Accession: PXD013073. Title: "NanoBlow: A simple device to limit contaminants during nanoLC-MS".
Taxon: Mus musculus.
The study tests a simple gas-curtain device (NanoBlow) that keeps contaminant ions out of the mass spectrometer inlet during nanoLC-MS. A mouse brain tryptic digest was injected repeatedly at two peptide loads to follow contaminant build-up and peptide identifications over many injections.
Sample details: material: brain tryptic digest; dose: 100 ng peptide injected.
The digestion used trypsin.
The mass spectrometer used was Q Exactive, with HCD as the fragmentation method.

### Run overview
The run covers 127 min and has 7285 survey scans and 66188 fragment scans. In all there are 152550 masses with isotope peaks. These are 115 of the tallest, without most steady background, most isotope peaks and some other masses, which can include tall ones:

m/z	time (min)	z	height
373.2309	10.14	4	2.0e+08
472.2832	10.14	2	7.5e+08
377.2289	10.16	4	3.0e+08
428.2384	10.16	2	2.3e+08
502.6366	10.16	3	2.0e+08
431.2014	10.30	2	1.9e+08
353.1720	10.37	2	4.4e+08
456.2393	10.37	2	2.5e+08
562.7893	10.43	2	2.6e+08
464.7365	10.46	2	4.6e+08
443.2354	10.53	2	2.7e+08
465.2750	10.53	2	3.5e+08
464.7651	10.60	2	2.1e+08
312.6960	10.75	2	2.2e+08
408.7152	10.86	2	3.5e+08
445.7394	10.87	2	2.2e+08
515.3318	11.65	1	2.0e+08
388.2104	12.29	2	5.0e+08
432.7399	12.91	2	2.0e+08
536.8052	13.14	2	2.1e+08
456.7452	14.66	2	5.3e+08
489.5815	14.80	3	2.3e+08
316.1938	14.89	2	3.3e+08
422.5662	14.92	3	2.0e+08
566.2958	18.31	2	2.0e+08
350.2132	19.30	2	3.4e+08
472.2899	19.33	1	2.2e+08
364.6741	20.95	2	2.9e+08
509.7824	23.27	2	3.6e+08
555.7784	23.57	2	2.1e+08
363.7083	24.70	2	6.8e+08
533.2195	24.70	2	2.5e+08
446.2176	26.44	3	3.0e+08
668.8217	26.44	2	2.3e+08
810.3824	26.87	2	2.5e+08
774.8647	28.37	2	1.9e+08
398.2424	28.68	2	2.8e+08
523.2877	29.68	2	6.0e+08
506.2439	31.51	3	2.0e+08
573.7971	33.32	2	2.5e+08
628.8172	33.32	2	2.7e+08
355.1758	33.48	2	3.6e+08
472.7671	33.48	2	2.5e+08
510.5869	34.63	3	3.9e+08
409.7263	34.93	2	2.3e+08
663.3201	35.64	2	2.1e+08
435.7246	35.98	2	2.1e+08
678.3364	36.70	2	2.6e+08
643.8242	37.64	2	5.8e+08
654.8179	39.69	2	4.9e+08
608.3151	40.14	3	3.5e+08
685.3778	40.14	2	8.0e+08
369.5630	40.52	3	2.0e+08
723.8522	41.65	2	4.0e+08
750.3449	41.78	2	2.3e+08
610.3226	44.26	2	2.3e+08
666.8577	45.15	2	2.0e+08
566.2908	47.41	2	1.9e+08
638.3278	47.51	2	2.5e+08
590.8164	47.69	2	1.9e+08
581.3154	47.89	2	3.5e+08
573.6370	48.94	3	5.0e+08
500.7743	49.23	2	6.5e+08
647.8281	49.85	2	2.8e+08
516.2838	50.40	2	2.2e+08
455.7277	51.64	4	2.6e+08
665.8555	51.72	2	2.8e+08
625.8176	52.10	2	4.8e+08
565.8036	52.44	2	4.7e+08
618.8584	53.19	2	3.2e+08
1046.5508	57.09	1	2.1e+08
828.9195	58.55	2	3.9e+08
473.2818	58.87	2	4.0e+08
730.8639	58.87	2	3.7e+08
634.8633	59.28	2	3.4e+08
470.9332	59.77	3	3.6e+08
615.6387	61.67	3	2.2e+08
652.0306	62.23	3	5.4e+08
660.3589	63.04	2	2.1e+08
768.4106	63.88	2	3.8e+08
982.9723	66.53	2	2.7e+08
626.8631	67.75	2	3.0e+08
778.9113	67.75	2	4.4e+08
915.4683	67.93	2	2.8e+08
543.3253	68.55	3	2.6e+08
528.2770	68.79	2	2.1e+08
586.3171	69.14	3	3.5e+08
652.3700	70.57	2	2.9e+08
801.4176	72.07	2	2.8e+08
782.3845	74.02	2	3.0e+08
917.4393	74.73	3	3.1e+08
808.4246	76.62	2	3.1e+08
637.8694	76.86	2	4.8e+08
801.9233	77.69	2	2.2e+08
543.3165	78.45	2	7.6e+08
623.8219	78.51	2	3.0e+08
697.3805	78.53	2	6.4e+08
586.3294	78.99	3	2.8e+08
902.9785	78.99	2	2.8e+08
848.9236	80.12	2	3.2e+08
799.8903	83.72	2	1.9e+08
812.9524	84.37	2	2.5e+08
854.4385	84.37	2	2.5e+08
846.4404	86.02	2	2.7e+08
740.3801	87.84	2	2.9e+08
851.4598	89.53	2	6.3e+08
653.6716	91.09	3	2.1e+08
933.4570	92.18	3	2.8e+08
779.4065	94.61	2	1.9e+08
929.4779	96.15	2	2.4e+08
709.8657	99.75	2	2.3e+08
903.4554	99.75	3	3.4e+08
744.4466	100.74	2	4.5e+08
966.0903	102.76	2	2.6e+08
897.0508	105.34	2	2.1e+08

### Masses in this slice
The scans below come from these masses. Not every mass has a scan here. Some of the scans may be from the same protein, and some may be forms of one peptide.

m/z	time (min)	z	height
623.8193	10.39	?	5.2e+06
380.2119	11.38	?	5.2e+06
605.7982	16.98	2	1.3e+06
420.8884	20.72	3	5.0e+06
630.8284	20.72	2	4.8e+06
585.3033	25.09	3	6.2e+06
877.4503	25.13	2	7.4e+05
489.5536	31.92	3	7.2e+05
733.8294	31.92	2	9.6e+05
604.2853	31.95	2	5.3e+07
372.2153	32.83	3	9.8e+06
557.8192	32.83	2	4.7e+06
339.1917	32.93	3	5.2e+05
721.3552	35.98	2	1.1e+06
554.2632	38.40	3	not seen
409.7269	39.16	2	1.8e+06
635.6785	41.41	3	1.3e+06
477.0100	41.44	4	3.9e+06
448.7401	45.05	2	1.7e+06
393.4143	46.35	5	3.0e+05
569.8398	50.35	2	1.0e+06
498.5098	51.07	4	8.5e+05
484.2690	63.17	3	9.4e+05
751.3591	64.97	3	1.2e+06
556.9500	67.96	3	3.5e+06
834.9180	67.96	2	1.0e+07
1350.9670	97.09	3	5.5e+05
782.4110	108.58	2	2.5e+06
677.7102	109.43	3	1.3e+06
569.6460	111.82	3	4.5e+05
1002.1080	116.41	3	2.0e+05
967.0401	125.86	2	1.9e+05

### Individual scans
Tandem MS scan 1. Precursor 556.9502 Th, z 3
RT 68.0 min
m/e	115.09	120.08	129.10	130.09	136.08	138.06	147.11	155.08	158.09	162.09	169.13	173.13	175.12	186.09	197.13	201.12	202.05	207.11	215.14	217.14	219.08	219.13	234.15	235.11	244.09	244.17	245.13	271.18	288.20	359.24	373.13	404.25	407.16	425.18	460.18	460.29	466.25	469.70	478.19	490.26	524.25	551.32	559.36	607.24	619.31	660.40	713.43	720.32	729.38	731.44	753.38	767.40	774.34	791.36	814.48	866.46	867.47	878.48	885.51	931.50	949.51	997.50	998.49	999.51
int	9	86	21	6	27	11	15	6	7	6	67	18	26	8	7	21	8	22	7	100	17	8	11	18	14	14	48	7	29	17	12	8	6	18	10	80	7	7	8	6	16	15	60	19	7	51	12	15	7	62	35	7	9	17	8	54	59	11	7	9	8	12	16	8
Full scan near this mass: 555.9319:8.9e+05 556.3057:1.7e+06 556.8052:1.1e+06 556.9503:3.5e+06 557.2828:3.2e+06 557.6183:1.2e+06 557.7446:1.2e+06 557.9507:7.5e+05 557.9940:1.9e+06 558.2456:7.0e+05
Candidate sequences: {"FSNEEIAM[Oxidation]ATVTALR": "very high, 99%"}
What each peak is: 175.12 y1, 288.20 y2, 359.24 y3, 460.29 y4, 559.36 y5, 660.40 y6, 731.44 y7, 878.48 y8, 949.51 y9, 235.11 b2, 478.19 b4, 607.24 b5, 720.32 b6, 791.36 b7, 158.09 y1-NH3, 271.18 y2-NH3, 713.43 y7-H2O, 814.48 y8-CH4SO, 885.51 y9-CH4SO, 931.50 y9-H2O, 466.25 y9-H2O^2, 460.18 b4-H2O, 207.11 a2, 173.13 int TV-CO, 201.12 int TV, 219.08 int AM[Oxidation], 244.09 int NE, 373.13 int NEE, 120.08 F immonium

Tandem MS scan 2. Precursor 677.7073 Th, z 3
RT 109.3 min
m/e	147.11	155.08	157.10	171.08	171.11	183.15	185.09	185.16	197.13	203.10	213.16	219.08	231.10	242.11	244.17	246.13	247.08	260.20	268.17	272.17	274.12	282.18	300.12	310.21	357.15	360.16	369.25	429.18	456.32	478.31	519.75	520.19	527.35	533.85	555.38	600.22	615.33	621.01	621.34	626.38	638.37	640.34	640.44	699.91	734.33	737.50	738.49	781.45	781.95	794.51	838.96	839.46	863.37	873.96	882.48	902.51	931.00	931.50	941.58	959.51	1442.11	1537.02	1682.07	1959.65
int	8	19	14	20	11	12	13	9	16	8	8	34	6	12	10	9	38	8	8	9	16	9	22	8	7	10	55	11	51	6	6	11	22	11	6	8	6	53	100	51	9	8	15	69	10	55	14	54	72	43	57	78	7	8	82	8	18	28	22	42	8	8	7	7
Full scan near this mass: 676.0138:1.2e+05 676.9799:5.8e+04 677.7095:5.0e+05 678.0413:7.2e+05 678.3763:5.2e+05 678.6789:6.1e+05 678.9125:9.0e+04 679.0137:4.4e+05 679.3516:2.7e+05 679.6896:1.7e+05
Candidate sequences: {"LGPSDYFGEIALLLNRPR": "high, 90%"}
What each peak is: 272.17 y2, 626.38 y11^2, 699.91 y12^2, 781.45 y13^2, 838.96 y14^2, 882.48 y15^2, 931.00 y16^2, 621.01 y16^3, 959.51 y17^2, 171.11 b2, 268.17 b3, 638.37 y5-NH3, 873.96 y15-NH3^2, 242.11 int GPS, 300.12 int PSD, 621.34 y16^3 13C, 781.95 y13^2 13C, 839.46 y14^2 13C, 931.50 y16^2 13C

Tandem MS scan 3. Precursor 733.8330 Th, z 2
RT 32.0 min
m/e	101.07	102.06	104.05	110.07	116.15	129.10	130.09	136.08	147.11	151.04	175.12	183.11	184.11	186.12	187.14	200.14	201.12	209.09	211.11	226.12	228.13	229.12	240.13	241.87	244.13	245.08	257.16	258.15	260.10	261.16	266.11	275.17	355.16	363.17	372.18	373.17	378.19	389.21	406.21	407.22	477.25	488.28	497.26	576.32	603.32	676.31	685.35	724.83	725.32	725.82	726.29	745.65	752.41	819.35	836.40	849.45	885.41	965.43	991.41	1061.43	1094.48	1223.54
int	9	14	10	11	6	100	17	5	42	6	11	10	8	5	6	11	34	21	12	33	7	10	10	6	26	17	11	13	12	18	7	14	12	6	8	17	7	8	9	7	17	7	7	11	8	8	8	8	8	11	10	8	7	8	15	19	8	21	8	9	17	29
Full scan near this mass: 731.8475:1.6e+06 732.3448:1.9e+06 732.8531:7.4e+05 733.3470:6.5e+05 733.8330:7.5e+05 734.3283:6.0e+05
Candidate sequences: {"DKEEEMEVAMQK": "very high, 99%"}
What each peak is: 147.11 y1, 275.17 y2, 406.21 y3, 477.25 y4, 576.32 y5, 836.40 y7, 965.43 y8, 1094.48 y9, 1223.54 y10, 676.31 y11^2, 244.13 b2, 373.17 b3, 1061.43 b9, 129.10 y1-H2O, 130.09 y1-NH3, 257.16 y2-H2O, 258.15 y2-NH3, 226.12 b2-H2O, 355.16 b3-H2O, 724.83 p-H2O^2, 725.32 p-NH3^2, 101.07 Q immonium, 102.06 E immonium, 104.05 M immonium, 725.82 p-NH3^2 13C

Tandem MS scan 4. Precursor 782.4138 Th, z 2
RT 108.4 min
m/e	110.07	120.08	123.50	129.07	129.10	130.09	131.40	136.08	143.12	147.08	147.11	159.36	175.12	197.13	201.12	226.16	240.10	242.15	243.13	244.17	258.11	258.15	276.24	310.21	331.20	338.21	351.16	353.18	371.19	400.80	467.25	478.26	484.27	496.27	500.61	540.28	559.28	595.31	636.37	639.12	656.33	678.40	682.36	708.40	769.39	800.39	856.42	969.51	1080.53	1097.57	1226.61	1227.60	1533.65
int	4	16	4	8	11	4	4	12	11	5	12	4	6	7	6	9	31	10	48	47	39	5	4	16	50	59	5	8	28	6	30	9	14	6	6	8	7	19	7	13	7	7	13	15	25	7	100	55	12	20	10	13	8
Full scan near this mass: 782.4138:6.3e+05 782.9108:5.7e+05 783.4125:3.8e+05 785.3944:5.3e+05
Candidate sequences: {"[Gln->pyro-Glu]-QIIEQLSSGFFSPK": "very high, 99%"}
What each peak is: 147.11 y1, 244.17 y2, 331.20 y3, 478.26 y4, 682.36 y6, 769.39 y7, 856.42 y8, 969.51 y9, 1097.57 y10, 1226.61 y11, 338.21 b3, 467.25 b4, 595.31 b5, 708.40 b6, 129.10 y1-H2O, 130.09 y1-NH3, 226.16 y2-H2O, 1080.53 y10-NH3, 540.28 y10-H2O^2, 197.13 a2, 310.21 a3, 201.12 int LS, 240.10 int EQ-H2O, 242.15 int QL, 243.13 int IE, 258.11 int EQ, 353.18 int IEQ-H2O, 371.19 int IEQ, 484.27 int IIEQ, 120.08 F immonium

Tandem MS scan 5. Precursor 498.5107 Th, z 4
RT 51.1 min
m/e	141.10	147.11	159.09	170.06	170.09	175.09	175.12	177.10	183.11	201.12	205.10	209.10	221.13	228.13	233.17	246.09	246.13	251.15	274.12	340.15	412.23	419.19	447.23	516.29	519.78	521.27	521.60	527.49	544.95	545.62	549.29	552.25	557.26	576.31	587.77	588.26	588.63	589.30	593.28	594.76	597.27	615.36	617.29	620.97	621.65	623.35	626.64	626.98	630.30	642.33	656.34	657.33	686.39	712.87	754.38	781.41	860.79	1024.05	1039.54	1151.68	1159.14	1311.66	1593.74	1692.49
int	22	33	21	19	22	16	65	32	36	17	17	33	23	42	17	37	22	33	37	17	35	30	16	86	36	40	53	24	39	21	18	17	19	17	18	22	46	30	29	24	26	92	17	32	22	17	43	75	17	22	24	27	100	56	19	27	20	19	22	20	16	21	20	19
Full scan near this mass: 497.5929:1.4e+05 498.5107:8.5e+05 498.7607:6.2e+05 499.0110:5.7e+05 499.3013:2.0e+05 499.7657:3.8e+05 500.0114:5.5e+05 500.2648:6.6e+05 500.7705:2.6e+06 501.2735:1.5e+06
Candidate sequences: {"INMAHLC[Carbamidomethyl]IAGSHAVNGVAR": "very high, 99%"}
What each peak is: 175.12 y1, 516.29 y5, 615.36 y6, 686.39 y7, 412.23 y8^2, 519.78 y11^2, 576.31 y12^2, 1311.66 y13, 656.34 y13^2, 712.87 y14^2, 781.41 y15^2, 521.27 y15^3, 544.95 y16^3, 588.63 y17^3, 626.64 y18^3, 228.13 b2, 447.23 y9-NH3^2, 209.10 int AH, 246.09 int NM, 246.13 int LC[Carbamidomethyl]-CO, 251.15 int HL, 274.12 int LC[Carbamidomethyl], 340.15 int MAH, 521.60 y15^3 13C, 626.98 y18^3 13C

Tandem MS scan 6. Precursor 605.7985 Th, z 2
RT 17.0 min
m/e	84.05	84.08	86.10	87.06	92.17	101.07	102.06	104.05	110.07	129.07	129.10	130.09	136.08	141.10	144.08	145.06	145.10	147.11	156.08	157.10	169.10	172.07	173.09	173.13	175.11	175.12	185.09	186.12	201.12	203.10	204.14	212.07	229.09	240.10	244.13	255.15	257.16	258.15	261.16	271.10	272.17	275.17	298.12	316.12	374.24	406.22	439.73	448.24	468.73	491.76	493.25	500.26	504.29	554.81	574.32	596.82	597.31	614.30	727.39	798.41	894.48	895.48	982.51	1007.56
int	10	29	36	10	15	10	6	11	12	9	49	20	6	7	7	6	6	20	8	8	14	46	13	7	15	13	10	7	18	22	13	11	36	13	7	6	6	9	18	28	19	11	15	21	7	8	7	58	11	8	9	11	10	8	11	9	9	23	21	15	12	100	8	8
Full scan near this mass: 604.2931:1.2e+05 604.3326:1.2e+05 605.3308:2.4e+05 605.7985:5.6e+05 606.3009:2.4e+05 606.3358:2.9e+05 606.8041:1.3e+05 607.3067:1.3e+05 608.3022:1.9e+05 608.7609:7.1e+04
Candidate sequences: {"NGGSPALNNNPR": "very high, 99%"}
What each peak is: 175.12 y1, 272.17 y2, 500.26 y4, 614.30 y5, 727.39 y6, 798.41 y7, 895.48 y8, 448.24 y8^2, 982.51 y9, 491.76 y9^2, 172.07 b2, 229.09 b3, 316.12 b4, 255.15 y2-NH3, 439.73 y8-NH3^2, 212.07 b3-NH3, 298.12 b4-H2O, 87.06 a1, 144.08 a2, 141.10 int PA-CO, 145.06 int GS, 157.10 int SP-CO, 169.10 int PA, 185.09 int SP, 86.10 L/I immonium

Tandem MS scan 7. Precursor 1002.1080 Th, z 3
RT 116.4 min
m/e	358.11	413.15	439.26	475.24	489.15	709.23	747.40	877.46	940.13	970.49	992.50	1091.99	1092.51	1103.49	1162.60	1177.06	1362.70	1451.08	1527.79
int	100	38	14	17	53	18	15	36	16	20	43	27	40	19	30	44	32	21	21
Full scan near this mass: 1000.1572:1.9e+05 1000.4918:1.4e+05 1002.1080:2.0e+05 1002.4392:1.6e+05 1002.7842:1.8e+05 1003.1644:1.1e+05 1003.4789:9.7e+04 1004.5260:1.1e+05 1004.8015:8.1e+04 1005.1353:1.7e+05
Candidate sequences: {"C[Pyro-carbamidomethyl]DVMYGIEDTQDTMSLAVDGVVFHYR": "low, 40%"}
What each peak is: 475.24 y3, 877.46 y7, 992.50 y8, 1162.60 y10, 1362.70 y12, 1091.99 y19^2, 1177.06 y21^2, 358.11 b3, 489.15 b4, 709.23 b6

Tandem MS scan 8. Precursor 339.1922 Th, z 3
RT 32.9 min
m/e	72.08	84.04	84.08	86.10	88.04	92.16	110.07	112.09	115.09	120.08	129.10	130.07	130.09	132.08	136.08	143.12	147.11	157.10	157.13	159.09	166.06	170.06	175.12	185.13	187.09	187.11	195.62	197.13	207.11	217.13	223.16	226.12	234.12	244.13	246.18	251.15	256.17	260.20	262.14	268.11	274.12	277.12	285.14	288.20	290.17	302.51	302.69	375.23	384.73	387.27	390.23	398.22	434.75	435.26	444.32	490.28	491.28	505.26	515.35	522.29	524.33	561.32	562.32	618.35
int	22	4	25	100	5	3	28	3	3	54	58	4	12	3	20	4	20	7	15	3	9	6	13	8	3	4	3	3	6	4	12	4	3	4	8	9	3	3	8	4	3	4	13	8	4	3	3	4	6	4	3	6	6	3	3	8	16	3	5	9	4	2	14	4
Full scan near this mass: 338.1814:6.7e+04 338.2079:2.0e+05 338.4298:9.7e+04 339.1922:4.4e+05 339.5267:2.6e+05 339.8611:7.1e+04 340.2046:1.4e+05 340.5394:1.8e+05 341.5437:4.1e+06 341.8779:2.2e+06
Candidate sequences: {"FHILDKDK": "very high, 99%"}
What each peak is: 147.11 y1, 262.14 y2, 390.23 y3, 195.62 y3^2, 505.26 y4, 618.35 y5, 434.75 y7^2, 290.17 y7^3, 285.14 b2, 398.22 b3, 129.10 y1-H2O, 130.09 y1-NH3, 244.13 y2-H2O, 187.11 y3-NH3^2, 223.16 int HI-CO, 251.15 int HI, 84.08 K-NH3 immonium, 86.10 L/I immonium, 88.04 D immonium, 110.07 H immonium, 120.08 F immonium

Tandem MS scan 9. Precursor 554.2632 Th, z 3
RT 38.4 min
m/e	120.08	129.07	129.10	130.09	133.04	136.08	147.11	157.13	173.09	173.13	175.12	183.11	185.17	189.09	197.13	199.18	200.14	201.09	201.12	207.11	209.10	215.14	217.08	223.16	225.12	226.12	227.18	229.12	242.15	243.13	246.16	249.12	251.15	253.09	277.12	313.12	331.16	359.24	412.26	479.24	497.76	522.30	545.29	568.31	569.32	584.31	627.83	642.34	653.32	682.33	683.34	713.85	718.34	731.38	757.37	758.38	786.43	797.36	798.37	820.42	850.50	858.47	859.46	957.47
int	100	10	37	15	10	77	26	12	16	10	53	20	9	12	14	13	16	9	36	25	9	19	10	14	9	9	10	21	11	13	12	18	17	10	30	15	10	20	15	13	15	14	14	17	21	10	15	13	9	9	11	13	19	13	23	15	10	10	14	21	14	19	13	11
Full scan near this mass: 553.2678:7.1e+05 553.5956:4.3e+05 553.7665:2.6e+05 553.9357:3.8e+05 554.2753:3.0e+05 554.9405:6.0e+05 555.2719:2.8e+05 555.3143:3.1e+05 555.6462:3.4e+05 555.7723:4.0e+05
Candidate sequences: {"FSGDSPIHGSASTLER": "moderate, 70%"}
What each peak is: 175.12 y1, 820.42 y8, 957.47 y9, 479.24 y9^2, 584.31 y11^2, 627.83 y12^2, 713.85 y14^2, 757.37 y15^2, 207.11 a2, 120.08 F immonium
Probably mixed in: KPVDQYEDC[Carbamidomethyl]YLAR, charge 3, m/z 552.93; its peaks: 246.16 y2, 359.24 y3, 522.30 y4, 568.31 b5, 682.33 y5, 797.36 y6

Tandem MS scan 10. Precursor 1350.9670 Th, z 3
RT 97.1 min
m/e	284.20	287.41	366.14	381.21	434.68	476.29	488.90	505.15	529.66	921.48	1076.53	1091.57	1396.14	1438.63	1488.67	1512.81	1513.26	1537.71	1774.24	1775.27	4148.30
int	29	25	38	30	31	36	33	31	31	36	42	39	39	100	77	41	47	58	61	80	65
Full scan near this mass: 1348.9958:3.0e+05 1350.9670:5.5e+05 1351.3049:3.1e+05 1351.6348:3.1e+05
Candidate sequences: {"GILGYTEDQVVSC[Carbamidomethyl]DFNSNSHSSTFDAGAGIALN[Deamidated]DNFVK": "very low, 30%", "GILGYTEDQVVSC[Carbamidomethyl]DFNSNSHSSTFDAGAGIALNDN[Deamidated]FVK": "very low, 25%"}
These differ only in where the modification sits.
What each peak is for the leading candidate: 921.48 y8, 1091.57 y10, 1438.63 y27^2, 284.20 b3, 1076.53 b10, 1537.71 b14

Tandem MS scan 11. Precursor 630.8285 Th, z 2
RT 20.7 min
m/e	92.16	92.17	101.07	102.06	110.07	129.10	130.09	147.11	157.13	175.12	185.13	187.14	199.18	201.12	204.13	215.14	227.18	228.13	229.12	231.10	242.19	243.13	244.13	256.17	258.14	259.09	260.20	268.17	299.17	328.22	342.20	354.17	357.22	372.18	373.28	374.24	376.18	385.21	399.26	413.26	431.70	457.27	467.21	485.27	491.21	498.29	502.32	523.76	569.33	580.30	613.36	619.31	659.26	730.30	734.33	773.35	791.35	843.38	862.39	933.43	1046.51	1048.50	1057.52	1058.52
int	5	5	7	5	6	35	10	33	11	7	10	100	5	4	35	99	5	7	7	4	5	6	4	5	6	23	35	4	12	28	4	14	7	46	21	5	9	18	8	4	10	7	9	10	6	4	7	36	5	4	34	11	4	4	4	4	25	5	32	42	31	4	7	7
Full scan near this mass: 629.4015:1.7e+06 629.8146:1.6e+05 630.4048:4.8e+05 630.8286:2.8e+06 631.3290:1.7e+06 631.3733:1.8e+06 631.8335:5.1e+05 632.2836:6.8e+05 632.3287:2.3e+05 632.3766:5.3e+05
Candidate sequences: {"TLLAAGDKDGDGK": "very high, 99%"}
What each peak is: 147.11 y1, 204.13 y2, 376.18 y4, 491.21 y5, 619.31 y6, 734.33 y7, 791.35 y8, 862.39 y9, 431.70 y9^2, 933.43 y10, 467.21 y10^2, 1046.51 y11, 523.76 y11^2, 580.30 y12^2, 215.14 b2, 328.22 b3, 399.26 b4, 1057.52 b11, 129.10 y1-H2O, 130.09 y1-NH3, 773.35 y8-H2O, 187.14 a2, 157.13 int LA-CO, 185.13 int LA, 199.18 int LL-CO, 227.18 int LL, 244.13 int DK, 256.17 int LAA, 1058.52 b11 13C

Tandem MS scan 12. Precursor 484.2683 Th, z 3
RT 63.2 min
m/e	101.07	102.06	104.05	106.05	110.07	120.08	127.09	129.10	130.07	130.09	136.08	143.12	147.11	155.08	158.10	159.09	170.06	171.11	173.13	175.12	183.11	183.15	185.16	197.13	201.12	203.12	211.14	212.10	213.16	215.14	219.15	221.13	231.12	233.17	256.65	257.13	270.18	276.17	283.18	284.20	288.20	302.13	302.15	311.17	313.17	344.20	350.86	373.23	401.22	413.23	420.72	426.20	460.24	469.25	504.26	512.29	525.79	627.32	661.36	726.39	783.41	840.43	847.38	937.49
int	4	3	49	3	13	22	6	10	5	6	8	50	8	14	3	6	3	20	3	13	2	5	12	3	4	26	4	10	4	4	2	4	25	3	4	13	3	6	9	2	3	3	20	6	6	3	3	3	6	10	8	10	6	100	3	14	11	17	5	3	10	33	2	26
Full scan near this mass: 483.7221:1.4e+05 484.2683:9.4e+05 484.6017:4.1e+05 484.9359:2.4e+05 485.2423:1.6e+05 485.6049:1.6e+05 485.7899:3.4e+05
Candidate sequences: {"GLMVLPGGVDVHTR": "very high, 99%"}
What each peak is: 175.12 y1, 276.17 y2, 413.23 y3, 512.29 y4, 256.65 y4^2, 627.32 y5, 726.39 y6, 783.41 y7, 840.43 y8, 420.72 y8^2, 937.49 y9, 469.25 y9^2, 525.79 y10^2, 171.11 b2, 302.15 b3, 401.22 b4, 460.24 y9-H2O^2, 143.12 a2, 373.23 a4, 127.09 int PG-CO, 155.08 int PG, 183.15 int LP-CO, 185.16 int VL-CO, 203.12 int MV-CO, 211.14 int LP, 212.10 int PGG, 213.16 int VL, 231.12 int MV, 311.17 int PGGV, 344.20 int LMV, 426.20 int PGGVD, 104.05 M immonium, 110.07 H immonium

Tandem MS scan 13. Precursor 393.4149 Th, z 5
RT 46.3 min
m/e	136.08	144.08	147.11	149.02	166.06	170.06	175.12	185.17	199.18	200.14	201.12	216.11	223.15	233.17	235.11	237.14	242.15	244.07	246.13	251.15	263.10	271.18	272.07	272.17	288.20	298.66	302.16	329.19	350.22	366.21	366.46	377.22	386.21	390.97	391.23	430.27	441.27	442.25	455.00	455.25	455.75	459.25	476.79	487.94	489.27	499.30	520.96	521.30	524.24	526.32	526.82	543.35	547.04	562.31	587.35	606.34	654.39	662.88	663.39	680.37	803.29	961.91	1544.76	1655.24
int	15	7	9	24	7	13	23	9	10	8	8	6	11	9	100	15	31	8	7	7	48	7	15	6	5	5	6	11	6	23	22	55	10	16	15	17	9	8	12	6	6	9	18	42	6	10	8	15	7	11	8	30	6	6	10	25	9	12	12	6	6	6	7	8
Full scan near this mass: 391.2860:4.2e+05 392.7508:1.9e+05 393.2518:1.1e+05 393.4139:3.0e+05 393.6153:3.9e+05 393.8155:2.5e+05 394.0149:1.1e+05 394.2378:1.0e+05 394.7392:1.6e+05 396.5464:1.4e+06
Candidate sequences: {"EC[Carbamidomethyl]IVHLC[Carbamidomethyl]VAKPDRPLR": "very high, 99%"}
What each peak is: 175.12 y1, 288.20 y2, 271.18 y4^2, 377.22 y6^2, 441.27 y7^2, 476.79 y8^2, 526.32 y9^2, 606.34 y10^2, 662.88 y11^2, 442.25 y11^3, 487.94 y12^3, 520.96 y13^3, 272.07 b2-H2O, 521.30 y13^3 13C

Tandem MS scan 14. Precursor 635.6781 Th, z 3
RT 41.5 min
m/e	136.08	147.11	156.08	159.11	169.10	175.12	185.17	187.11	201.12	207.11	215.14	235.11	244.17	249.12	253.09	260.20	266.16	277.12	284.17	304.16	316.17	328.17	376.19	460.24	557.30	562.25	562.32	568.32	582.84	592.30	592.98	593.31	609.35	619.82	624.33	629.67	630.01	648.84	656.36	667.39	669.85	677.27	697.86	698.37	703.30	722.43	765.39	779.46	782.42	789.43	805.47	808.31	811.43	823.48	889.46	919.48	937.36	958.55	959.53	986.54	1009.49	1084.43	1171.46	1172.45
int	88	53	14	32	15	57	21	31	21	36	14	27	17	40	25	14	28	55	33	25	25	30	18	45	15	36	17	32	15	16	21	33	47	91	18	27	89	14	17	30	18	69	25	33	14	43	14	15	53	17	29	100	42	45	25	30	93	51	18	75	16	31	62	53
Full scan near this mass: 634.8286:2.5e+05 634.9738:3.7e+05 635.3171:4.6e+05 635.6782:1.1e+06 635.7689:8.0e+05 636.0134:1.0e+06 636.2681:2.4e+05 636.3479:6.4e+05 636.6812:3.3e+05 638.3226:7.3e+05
Candidate sequences: {"GNRPAILTYHDVGLNHK": "very high, 99%"}
What each peak is: 147.11 y1, 284.17 y2, 568.32 y5, 667.39 y6, 782.42 y7, 919.48 y8, 460.24 y8^2, 592.30 y10^2, 648.84 y11^2, 789.43 y14^2, 328.17 b3, 609.35 b6, 722.43 b7, 823.48 b8, 986.54 b9, 619.82 b11^2, 697.86 b13^2, 811.43 b15^2, 266.16 y2-H2O, 765.39 y7-NH3, 156.08 b3-NH3^2, 805.47 b8-H2O, 958.55 a9, 629.67 p-H2O^3, 630.01 p-NH3^3, 169.10 int PA, 215.14 int LT, 253.09 int HD, 136.08 Y immonium, 698.37 b13^2 13C
Probably mixed in: VSFEMDEEER, charge 2, m/z 635.77; its peaks: 175.12 y1, 187.11 b2, 304.16 y2, 562.25 y4, 677.27 y5, 808.31 y6, 937.36 y7, 1084.43 y8, 1171.46 y9

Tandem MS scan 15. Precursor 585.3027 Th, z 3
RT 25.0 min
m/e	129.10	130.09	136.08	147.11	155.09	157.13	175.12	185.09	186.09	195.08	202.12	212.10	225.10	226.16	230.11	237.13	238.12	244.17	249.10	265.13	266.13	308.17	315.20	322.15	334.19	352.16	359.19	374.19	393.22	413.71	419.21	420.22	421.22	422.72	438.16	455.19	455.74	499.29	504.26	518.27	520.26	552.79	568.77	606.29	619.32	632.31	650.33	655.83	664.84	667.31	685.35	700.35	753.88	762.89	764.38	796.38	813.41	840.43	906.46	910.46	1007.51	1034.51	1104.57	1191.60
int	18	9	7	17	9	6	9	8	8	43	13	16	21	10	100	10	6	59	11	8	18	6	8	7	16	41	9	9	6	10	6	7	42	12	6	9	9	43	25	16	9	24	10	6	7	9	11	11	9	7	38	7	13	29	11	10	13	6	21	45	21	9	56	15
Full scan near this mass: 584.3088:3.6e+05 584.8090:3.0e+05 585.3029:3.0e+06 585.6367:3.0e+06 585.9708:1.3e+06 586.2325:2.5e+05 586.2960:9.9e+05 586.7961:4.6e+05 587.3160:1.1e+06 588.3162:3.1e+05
Candidate sequences: {"TQPVHSPPPQGEPSAPK": "very high, 99%"}
What each peak is: 147.11 y1, 244.17 y2, 315.20 y3, 499.29 y5, 685.35 y7, 813.41 y8, 910.46 y9, 455.74 y9^2, 1007.51 y10, 504.26 y10^2, 1104.57 y11, 552.79 y11^2, 1191.60 y12, 664.84 y13^2, 762.89 y15^2, 230.11 b2, 650.33 b6, 374.19 b7^2, 422.72 b8^2, 129.10 y1-H2O, 130.09 y1-NH3, 226.16 y2-H2O, 796.38 y8-NH3, 655.83 y13-H2O^2, 212.10 b2-H2O, 632.31 b6-H2O, 413.71 b8-H2O^2, 202.12 a2, 185.09 int SP, 186.09 int QG, 225.10 int HS, 237.13 int VH, 322.15 int HSP, 334.19 int PVH, 419.21 int HSPP, 420.22 int PPPQ, 421.22 int PVHS, 518.27 int PVHSP

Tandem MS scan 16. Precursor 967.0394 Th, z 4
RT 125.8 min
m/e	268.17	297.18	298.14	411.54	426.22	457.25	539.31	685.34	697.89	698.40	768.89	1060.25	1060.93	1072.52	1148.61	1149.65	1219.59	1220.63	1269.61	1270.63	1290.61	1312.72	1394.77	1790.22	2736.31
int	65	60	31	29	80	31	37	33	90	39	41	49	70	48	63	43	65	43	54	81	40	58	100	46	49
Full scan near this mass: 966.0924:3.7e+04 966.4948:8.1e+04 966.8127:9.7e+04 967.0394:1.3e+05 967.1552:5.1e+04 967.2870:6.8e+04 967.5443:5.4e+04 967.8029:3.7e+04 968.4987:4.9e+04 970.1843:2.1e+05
Candidate sequences: unidentified

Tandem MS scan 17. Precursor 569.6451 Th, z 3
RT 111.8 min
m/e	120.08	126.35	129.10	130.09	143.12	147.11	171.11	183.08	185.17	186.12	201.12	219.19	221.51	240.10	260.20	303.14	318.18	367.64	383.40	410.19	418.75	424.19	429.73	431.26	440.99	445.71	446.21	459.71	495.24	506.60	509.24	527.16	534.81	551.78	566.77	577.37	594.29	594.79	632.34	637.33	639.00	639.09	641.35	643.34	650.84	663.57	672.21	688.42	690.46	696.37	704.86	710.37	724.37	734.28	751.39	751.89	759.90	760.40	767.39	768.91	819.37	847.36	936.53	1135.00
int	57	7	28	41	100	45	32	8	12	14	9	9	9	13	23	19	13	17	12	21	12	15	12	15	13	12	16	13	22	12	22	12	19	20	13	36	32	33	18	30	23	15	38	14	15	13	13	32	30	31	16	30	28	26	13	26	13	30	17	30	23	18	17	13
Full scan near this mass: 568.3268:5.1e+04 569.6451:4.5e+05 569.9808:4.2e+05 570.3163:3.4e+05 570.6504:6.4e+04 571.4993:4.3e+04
Candidate sequences: {"AVQQPDGLAVLGIFLK with a calcium ion in place of two protons (+37.947 Da) (unlocalised)": "low, 40%"}
What each peak is: 147.11 y1, 260.20 y2, 577.37 y5, 690.46 y6, 768.91 y14^2, 171.11 b2, 734.28 b7, 847.36 b8, 129.10 y1-H2O, 130.09 y1-NH3, 632.34 y12-NH3^2, 696.37 y13-NH3^2, 759.90 y14-H2O^2, 760.40 y14-NH3^2, 143.12 a2, 819.37 a8, 318.18 int GIF, 431.26 int LGIF, 120.08 F immonium

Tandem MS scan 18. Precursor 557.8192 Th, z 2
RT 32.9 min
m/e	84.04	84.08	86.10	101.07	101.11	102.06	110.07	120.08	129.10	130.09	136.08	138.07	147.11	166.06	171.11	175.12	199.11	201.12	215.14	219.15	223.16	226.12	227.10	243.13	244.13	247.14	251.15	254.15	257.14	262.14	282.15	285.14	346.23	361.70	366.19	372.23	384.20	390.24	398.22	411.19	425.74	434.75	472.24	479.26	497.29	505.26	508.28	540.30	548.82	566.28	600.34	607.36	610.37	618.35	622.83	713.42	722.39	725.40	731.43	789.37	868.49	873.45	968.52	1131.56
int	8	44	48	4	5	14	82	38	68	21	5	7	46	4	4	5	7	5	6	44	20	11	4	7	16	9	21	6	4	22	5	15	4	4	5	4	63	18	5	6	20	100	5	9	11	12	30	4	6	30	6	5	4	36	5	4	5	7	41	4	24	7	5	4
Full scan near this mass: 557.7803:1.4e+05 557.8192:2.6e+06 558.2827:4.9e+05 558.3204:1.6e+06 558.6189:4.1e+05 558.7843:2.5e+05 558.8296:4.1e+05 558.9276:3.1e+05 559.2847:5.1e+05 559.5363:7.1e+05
Against scan 8, this peptide measures about 99.07 Da heavier. Recurring here: that scan's y1, y2, y3, y4, y5 and y7^2. Moved by the same mass: scan 8's b2 to 384.20 (b3 here), b3 to 497.29 (b4 here).
Candidate sequences: {"VFHILDKDK": "very high, 99%"}
What each peak is: 147.11 y1, 262.14 y2, 390.24 y3, 505.26 y4, 618.35 y5, 731.43 y6, 868.49 y7, 434.75 y7^2, 508.28 y8^2, 247.14 b2, 384.20 b3, 497.29 b4, 610.37 b5, 725.40 b6, 968.52 b8, 129.10 y1-H2O, 130.09 y1-NH3, 244.13 y2-H2O, 372.23 y3-H2O, 600.34 y5-H2O, 713.42 y6-H2O, 425.74 y7-H2O^2, 366.19 b3-H2O, 219.15 a2, 548.82 p-H2O^2, 223.16 int HI-CO, 251.15 int HI, 257.14 int FH-CO, 285.14 int FH, 398.22 int FHI, 472.24 int LDKD, 479.26 int HILD, 84.08 K-NH3 immonium, 86.10 L/I immonium, 101.11 K immonium, 110.07 H immonium, 120.08 F immonium

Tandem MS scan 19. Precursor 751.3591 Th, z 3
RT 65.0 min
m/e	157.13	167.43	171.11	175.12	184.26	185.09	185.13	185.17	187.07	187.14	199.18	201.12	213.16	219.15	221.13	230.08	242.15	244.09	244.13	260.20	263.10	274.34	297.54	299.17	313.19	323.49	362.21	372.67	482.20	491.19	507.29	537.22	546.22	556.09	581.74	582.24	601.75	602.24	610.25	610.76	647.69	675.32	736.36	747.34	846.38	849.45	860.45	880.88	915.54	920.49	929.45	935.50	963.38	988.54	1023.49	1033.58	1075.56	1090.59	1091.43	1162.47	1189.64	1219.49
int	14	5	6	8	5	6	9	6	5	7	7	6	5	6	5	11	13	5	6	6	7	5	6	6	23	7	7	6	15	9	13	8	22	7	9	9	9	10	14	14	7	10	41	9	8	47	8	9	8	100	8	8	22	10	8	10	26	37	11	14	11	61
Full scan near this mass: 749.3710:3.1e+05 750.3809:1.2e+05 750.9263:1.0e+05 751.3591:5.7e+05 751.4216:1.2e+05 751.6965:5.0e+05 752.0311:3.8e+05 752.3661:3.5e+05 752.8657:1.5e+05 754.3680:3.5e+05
Candidate sequences: {"SNSHSSTFDAGAGIALNDNFVK": "high, 90%"}
What each peak is: 507.29 y4, 736.36 y6, 849.45 y7, 920.49 y8, 1033.58 y9, 1090.59 y10, 963.38 b9, 482.20 b9^2, 1091.43 b11, 546.22 b11^2, 1162.47 b12, 581.74 b12^2, 1219.49 b13, 610.25 b13^2, 582.24 b6-H2O, 537.22 b11-H2O^2, 601.75 b13-NH3^2, 157.13 int IA-CO, 171.11 int GI, 185.13 int IA, 187.07 int DA, 230.08 int ND, 242.15 int AGI, 244.09 int DAG, 263.10 int FD, 299.17 int ALN, 313.19 int AGIA, 491.19 int NDNF, 602.24 b13-NH3^2 13C, 610.76 b13^2 13C

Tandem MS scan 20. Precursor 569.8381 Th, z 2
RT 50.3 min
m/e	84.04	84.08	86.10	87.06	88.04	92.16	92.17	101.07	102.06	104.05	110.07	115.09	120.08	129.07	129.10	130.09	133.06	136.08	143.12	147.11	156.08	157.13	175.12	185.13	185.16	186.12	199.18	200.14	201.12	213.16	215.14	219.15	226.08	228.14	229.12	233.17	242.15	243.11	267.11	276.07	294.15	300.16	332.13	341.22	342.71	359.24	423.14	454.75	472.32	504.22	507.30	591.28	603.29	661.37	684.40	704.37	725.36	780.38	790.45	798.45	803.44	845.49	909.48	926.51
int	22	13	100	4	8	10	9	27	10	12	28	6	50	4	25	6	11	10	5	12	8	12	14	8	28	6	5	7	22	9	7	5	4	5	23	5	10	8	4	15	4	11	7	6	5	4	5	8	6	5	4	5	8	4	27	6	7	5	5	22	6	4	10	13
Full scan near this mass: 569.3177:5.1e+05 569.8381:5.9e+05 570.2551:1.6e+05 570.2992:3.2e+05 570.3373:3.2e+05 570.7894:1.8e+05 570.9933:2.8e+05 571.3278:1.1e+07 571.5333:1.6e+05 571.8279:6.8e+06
Candidate sequences: {"IVQGLGVMPPK": "high, 90%"}
What each peak is: 147.11 y1, 926.51 y9, 213.16 b2, 341.22 b3, 798.45 b8, 129.10 y1-H2O, 130.09 y1-NH3, 909.48 y9-NH3, 185.16 a2, 228.14 int GLG, 84.04 Q-NH3 immonium, 84.08 K-NH3 immonium, 86.10 L/I immonium, 101.07 Q immonium, 104.05 M immonium

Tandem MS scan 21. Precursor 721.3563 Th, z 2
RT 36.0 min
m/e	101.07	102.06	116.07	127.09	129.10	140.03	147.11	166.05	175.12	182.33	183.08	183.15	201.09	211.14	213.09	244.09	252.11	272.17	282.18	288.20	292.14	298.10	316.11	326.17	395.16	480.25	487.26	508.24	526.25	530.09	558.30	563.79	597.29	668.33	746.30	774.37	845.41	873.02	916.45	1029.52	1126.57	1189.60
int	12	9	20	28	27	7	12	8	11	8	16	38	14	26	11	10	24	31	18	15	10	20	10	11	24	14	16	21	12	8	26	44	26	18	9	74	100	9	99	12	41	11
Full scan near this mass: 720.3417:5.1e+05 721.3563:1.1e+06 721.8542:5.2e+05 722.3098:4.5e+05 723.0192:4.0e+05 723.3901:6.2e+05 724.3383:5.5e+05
Candidate sequences: {"EADPLAASEASQPR": "very high, 99%"}
What each peak is: 175.12 y1, 272.17 y2, 487.26 y4, 558.30 y5, 774.37 y7, 845.41 y8, 916.45 y9, 1029.52 y10, 563.79 y11^2, 201.09 b2, 316.11 b3, 526.25 b5, 597.29 b6, 668.33 b7, 183.08 b2-H2O, 298.10 b3-H2O, 395.16 b4-H2O, 508.24 b5-H2O, 102.06 a1, 183.15 int PL-CO, 211.14 int PL, 213.09 int DP, 282.18 int PLA, 326.17 int DPL, 101.07 Q immonium

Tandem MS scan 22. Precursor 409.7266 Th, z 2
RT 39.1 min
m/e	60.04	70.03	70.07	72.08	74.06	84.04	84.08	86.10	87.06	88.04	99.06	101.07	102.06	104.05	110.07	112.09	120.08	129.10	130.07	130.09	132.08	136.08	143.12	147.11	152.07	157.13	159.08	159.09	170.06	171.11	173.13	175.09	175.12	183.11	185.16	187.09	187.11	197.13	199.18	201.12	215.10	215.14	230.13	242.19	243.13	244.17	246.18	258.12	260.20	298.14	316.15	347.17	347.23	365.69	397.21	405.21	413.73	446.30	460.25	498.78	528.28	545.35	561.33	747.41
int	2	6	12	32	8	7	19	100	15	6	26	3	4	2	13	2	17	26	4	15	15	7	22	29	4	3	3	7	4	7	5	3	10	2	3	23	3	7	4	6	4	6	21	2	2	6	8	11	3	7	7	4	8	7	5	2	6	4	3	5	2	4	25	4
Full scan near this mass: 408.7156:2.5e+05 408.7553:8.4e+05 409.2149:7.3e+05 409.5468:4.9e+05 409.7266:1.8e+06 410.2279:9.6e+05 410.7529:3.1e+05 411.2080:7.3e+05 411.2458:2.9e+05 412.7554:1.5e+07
Candidate sequences: {"AWDVTVK": "very high, 99%"}
What each peak is: 147.11 y1, 246.18 y2, 347.23 y3, 446.30 y4, 561.33 y5, 747.41 y6, 258.12 b2, 129.10 y1-H2O, 130.09 y1-NH3, 215.14 y4-NH3^2, 365.69 y6-NH3^2, 230.13 a2, 298.14 int DVT-H2O, 316.15 int DVT, 72.08 V immonium, 74.06 T immonium, 84.08 K-NH3 immonium, 88.04 D immonium, 159.09 W immonium

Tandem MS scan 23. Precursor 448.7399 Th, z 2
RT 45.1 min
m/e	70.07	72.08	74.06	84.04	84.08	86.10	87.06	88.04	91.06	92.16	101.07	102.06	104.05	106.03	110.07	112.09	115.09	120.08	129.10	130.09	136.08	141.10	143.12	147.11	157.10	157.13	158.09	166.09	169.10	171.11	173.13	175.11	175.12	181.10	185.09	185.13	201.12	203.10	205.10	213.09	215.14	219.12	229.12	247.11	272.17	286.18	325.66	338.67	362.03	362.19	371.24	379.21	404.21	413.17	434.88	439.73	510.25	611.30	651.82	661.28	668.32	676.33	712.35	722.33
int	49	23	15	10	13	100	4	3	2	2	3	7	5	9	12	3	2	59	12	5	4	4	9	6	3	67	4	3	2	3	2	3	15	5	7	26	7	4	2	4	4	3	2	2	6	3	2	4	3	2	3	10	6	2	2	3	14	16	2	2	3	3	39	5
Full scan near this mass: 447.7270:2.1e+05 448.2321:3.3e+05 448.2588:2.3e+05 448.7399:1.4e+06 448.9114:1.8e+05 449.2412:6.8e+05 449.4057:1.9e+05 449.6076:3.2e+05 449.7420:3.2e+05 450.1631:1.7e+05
Candidate sequences: {"ALTTMGFR": "very high, 99%"}
What each peak is: 175.12 y1, 379.21 y3, 510.25 y4, 611.30 y5, 712.35 y6, 185.13 b2, 286.18 b3, 158.09 y1-NH3, 362.19 y3-NH3, 247.11 y4-NH3^2, 404.21 y7-H2O^2, 157.13 a2, 439.73 p-H2O^2, 175.11 int TT-CO, 185.09 int TT-H2O, 203.10 int TT, 205.10 int GF, 215.14 int LT, 74.06 T immonium, 86.10 L/I immonium, 104.05 M immonium, 112.09 R-NH3 immonium, 120.08 F immonium

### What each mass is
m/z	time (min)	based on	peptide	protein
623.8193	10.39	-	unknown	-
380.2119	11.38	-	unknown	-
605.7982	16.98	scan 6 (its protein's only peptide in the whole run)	NGGSPALNNNPR	Plpp3 (rests on one peptide)
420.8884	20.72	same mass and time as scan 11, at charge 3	TLLAAGDKDGDGK	Pvalb
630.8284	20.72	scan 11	TLLAAGDKDGDGK	Pvalb
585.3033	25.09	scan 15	TQPVHSPPPQGEPSAPK	Ncam1
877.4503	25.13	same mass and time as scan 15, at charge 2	TQPVHSPPPQGEPSAPK	Ncam1
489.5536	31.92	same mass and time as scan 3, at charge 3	DKEEEMEVAMQK	Cdc42bpb
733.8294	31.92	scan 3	DKEEEMEVAMQK	Cdc42bpb
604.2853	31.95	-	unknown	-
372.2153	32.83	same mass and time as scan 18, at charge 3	VFHILDKDK	Pvalb
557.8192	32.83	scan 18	VFHILDKDK	Pvalb
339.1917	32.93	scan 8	FHILDKDK	Pvalb
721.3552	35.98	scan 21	EADPLAASEASQPR	Pi4ka
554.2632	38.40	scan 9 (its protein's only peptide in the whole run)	FSGDSPIHGSASTLER (uncertain)	Usp31, if the peptide is right (rests on one peptide)
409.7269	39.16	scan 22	AWDVTVK	Pygm
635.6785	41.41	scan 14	GNRPAILTYHDVGLNHK	Ndrg4
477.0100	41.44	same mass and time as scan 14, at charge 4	GNRPAILTYHDVGLNHK	Ndrg4
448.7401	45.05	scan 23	ALTTMGFR	Sri
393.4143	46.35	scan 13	EC[Carbamidomethyl]IVHLC[Carbamidomethyl]VAKPDRPLR	Prkar1b
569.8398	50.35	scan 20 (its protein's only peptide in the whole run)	IVQGLGVMPPK	Nfrkb (rests on one peptide)
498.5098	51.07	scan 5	INMAHLC[Carbamidomethyl]IAGSHAVNGVAR	Pygm
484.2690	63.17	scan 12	GLMVLPGGVDVHTR	Dpysl4
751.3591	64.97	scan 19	SNSHSSTFDAGAGIALNDNFVK	Gapdh
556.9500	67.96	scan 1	FSNEEIAM[Oxidation]ATVTALR	Aldoa
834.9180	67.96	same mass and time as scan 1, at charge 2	FSNEEIAM[Oxidation]ATVTALR	Aldoa
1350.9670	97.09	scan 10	GILGYTEDQVVSC[Carbamidomethyl]DFNSNSHSSTFDAGAGIALN[Deamidated]DNFVK (only a guess)	Gapdh, if the peptide is right
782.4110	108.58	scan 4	[Gln->pyro-Glu]-QIIEQLSSGFFSPK	Pygm
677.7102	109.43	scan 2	LGPSDYFGEIALLLNRPR	Prkar1b
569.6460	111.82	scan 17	AVQQPDGLAVLGIFLK, carrying a calcium ion in place of two protons (+37.947 Da) at an undetermined site (only a guess)	Ca2, if the peptide is right
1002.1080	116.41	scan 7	C[Pyro-carbamidomethyl]DVMYGIEDTQDTMSLAVDGVVFHYR (only a guess)	Vcan, if the peptide is right
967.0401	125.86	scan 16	unknown	-

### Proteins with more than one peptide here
- Scans 2 and 13: 2 peptides of cAMP-dependent protein kinase type I-beta regulatory subunit (Prkar1b, P12849). These scans cover residues 33-48 and 318-335 of its 381 residues.
- Scans 4, 5 and 22: 3 peptides of Glycogen phosphorylase, muscle form (Pygm, Q9WUB3). These scans cover residues 365-371, 440-458 and 741-754 of its 842 residues.
- Scans 8, 11 and 18: 3 peptides of Parvalbumin alpha (Pvalb, P32848). These scans cover residues 47-55 and 85-97 of its 110 residues.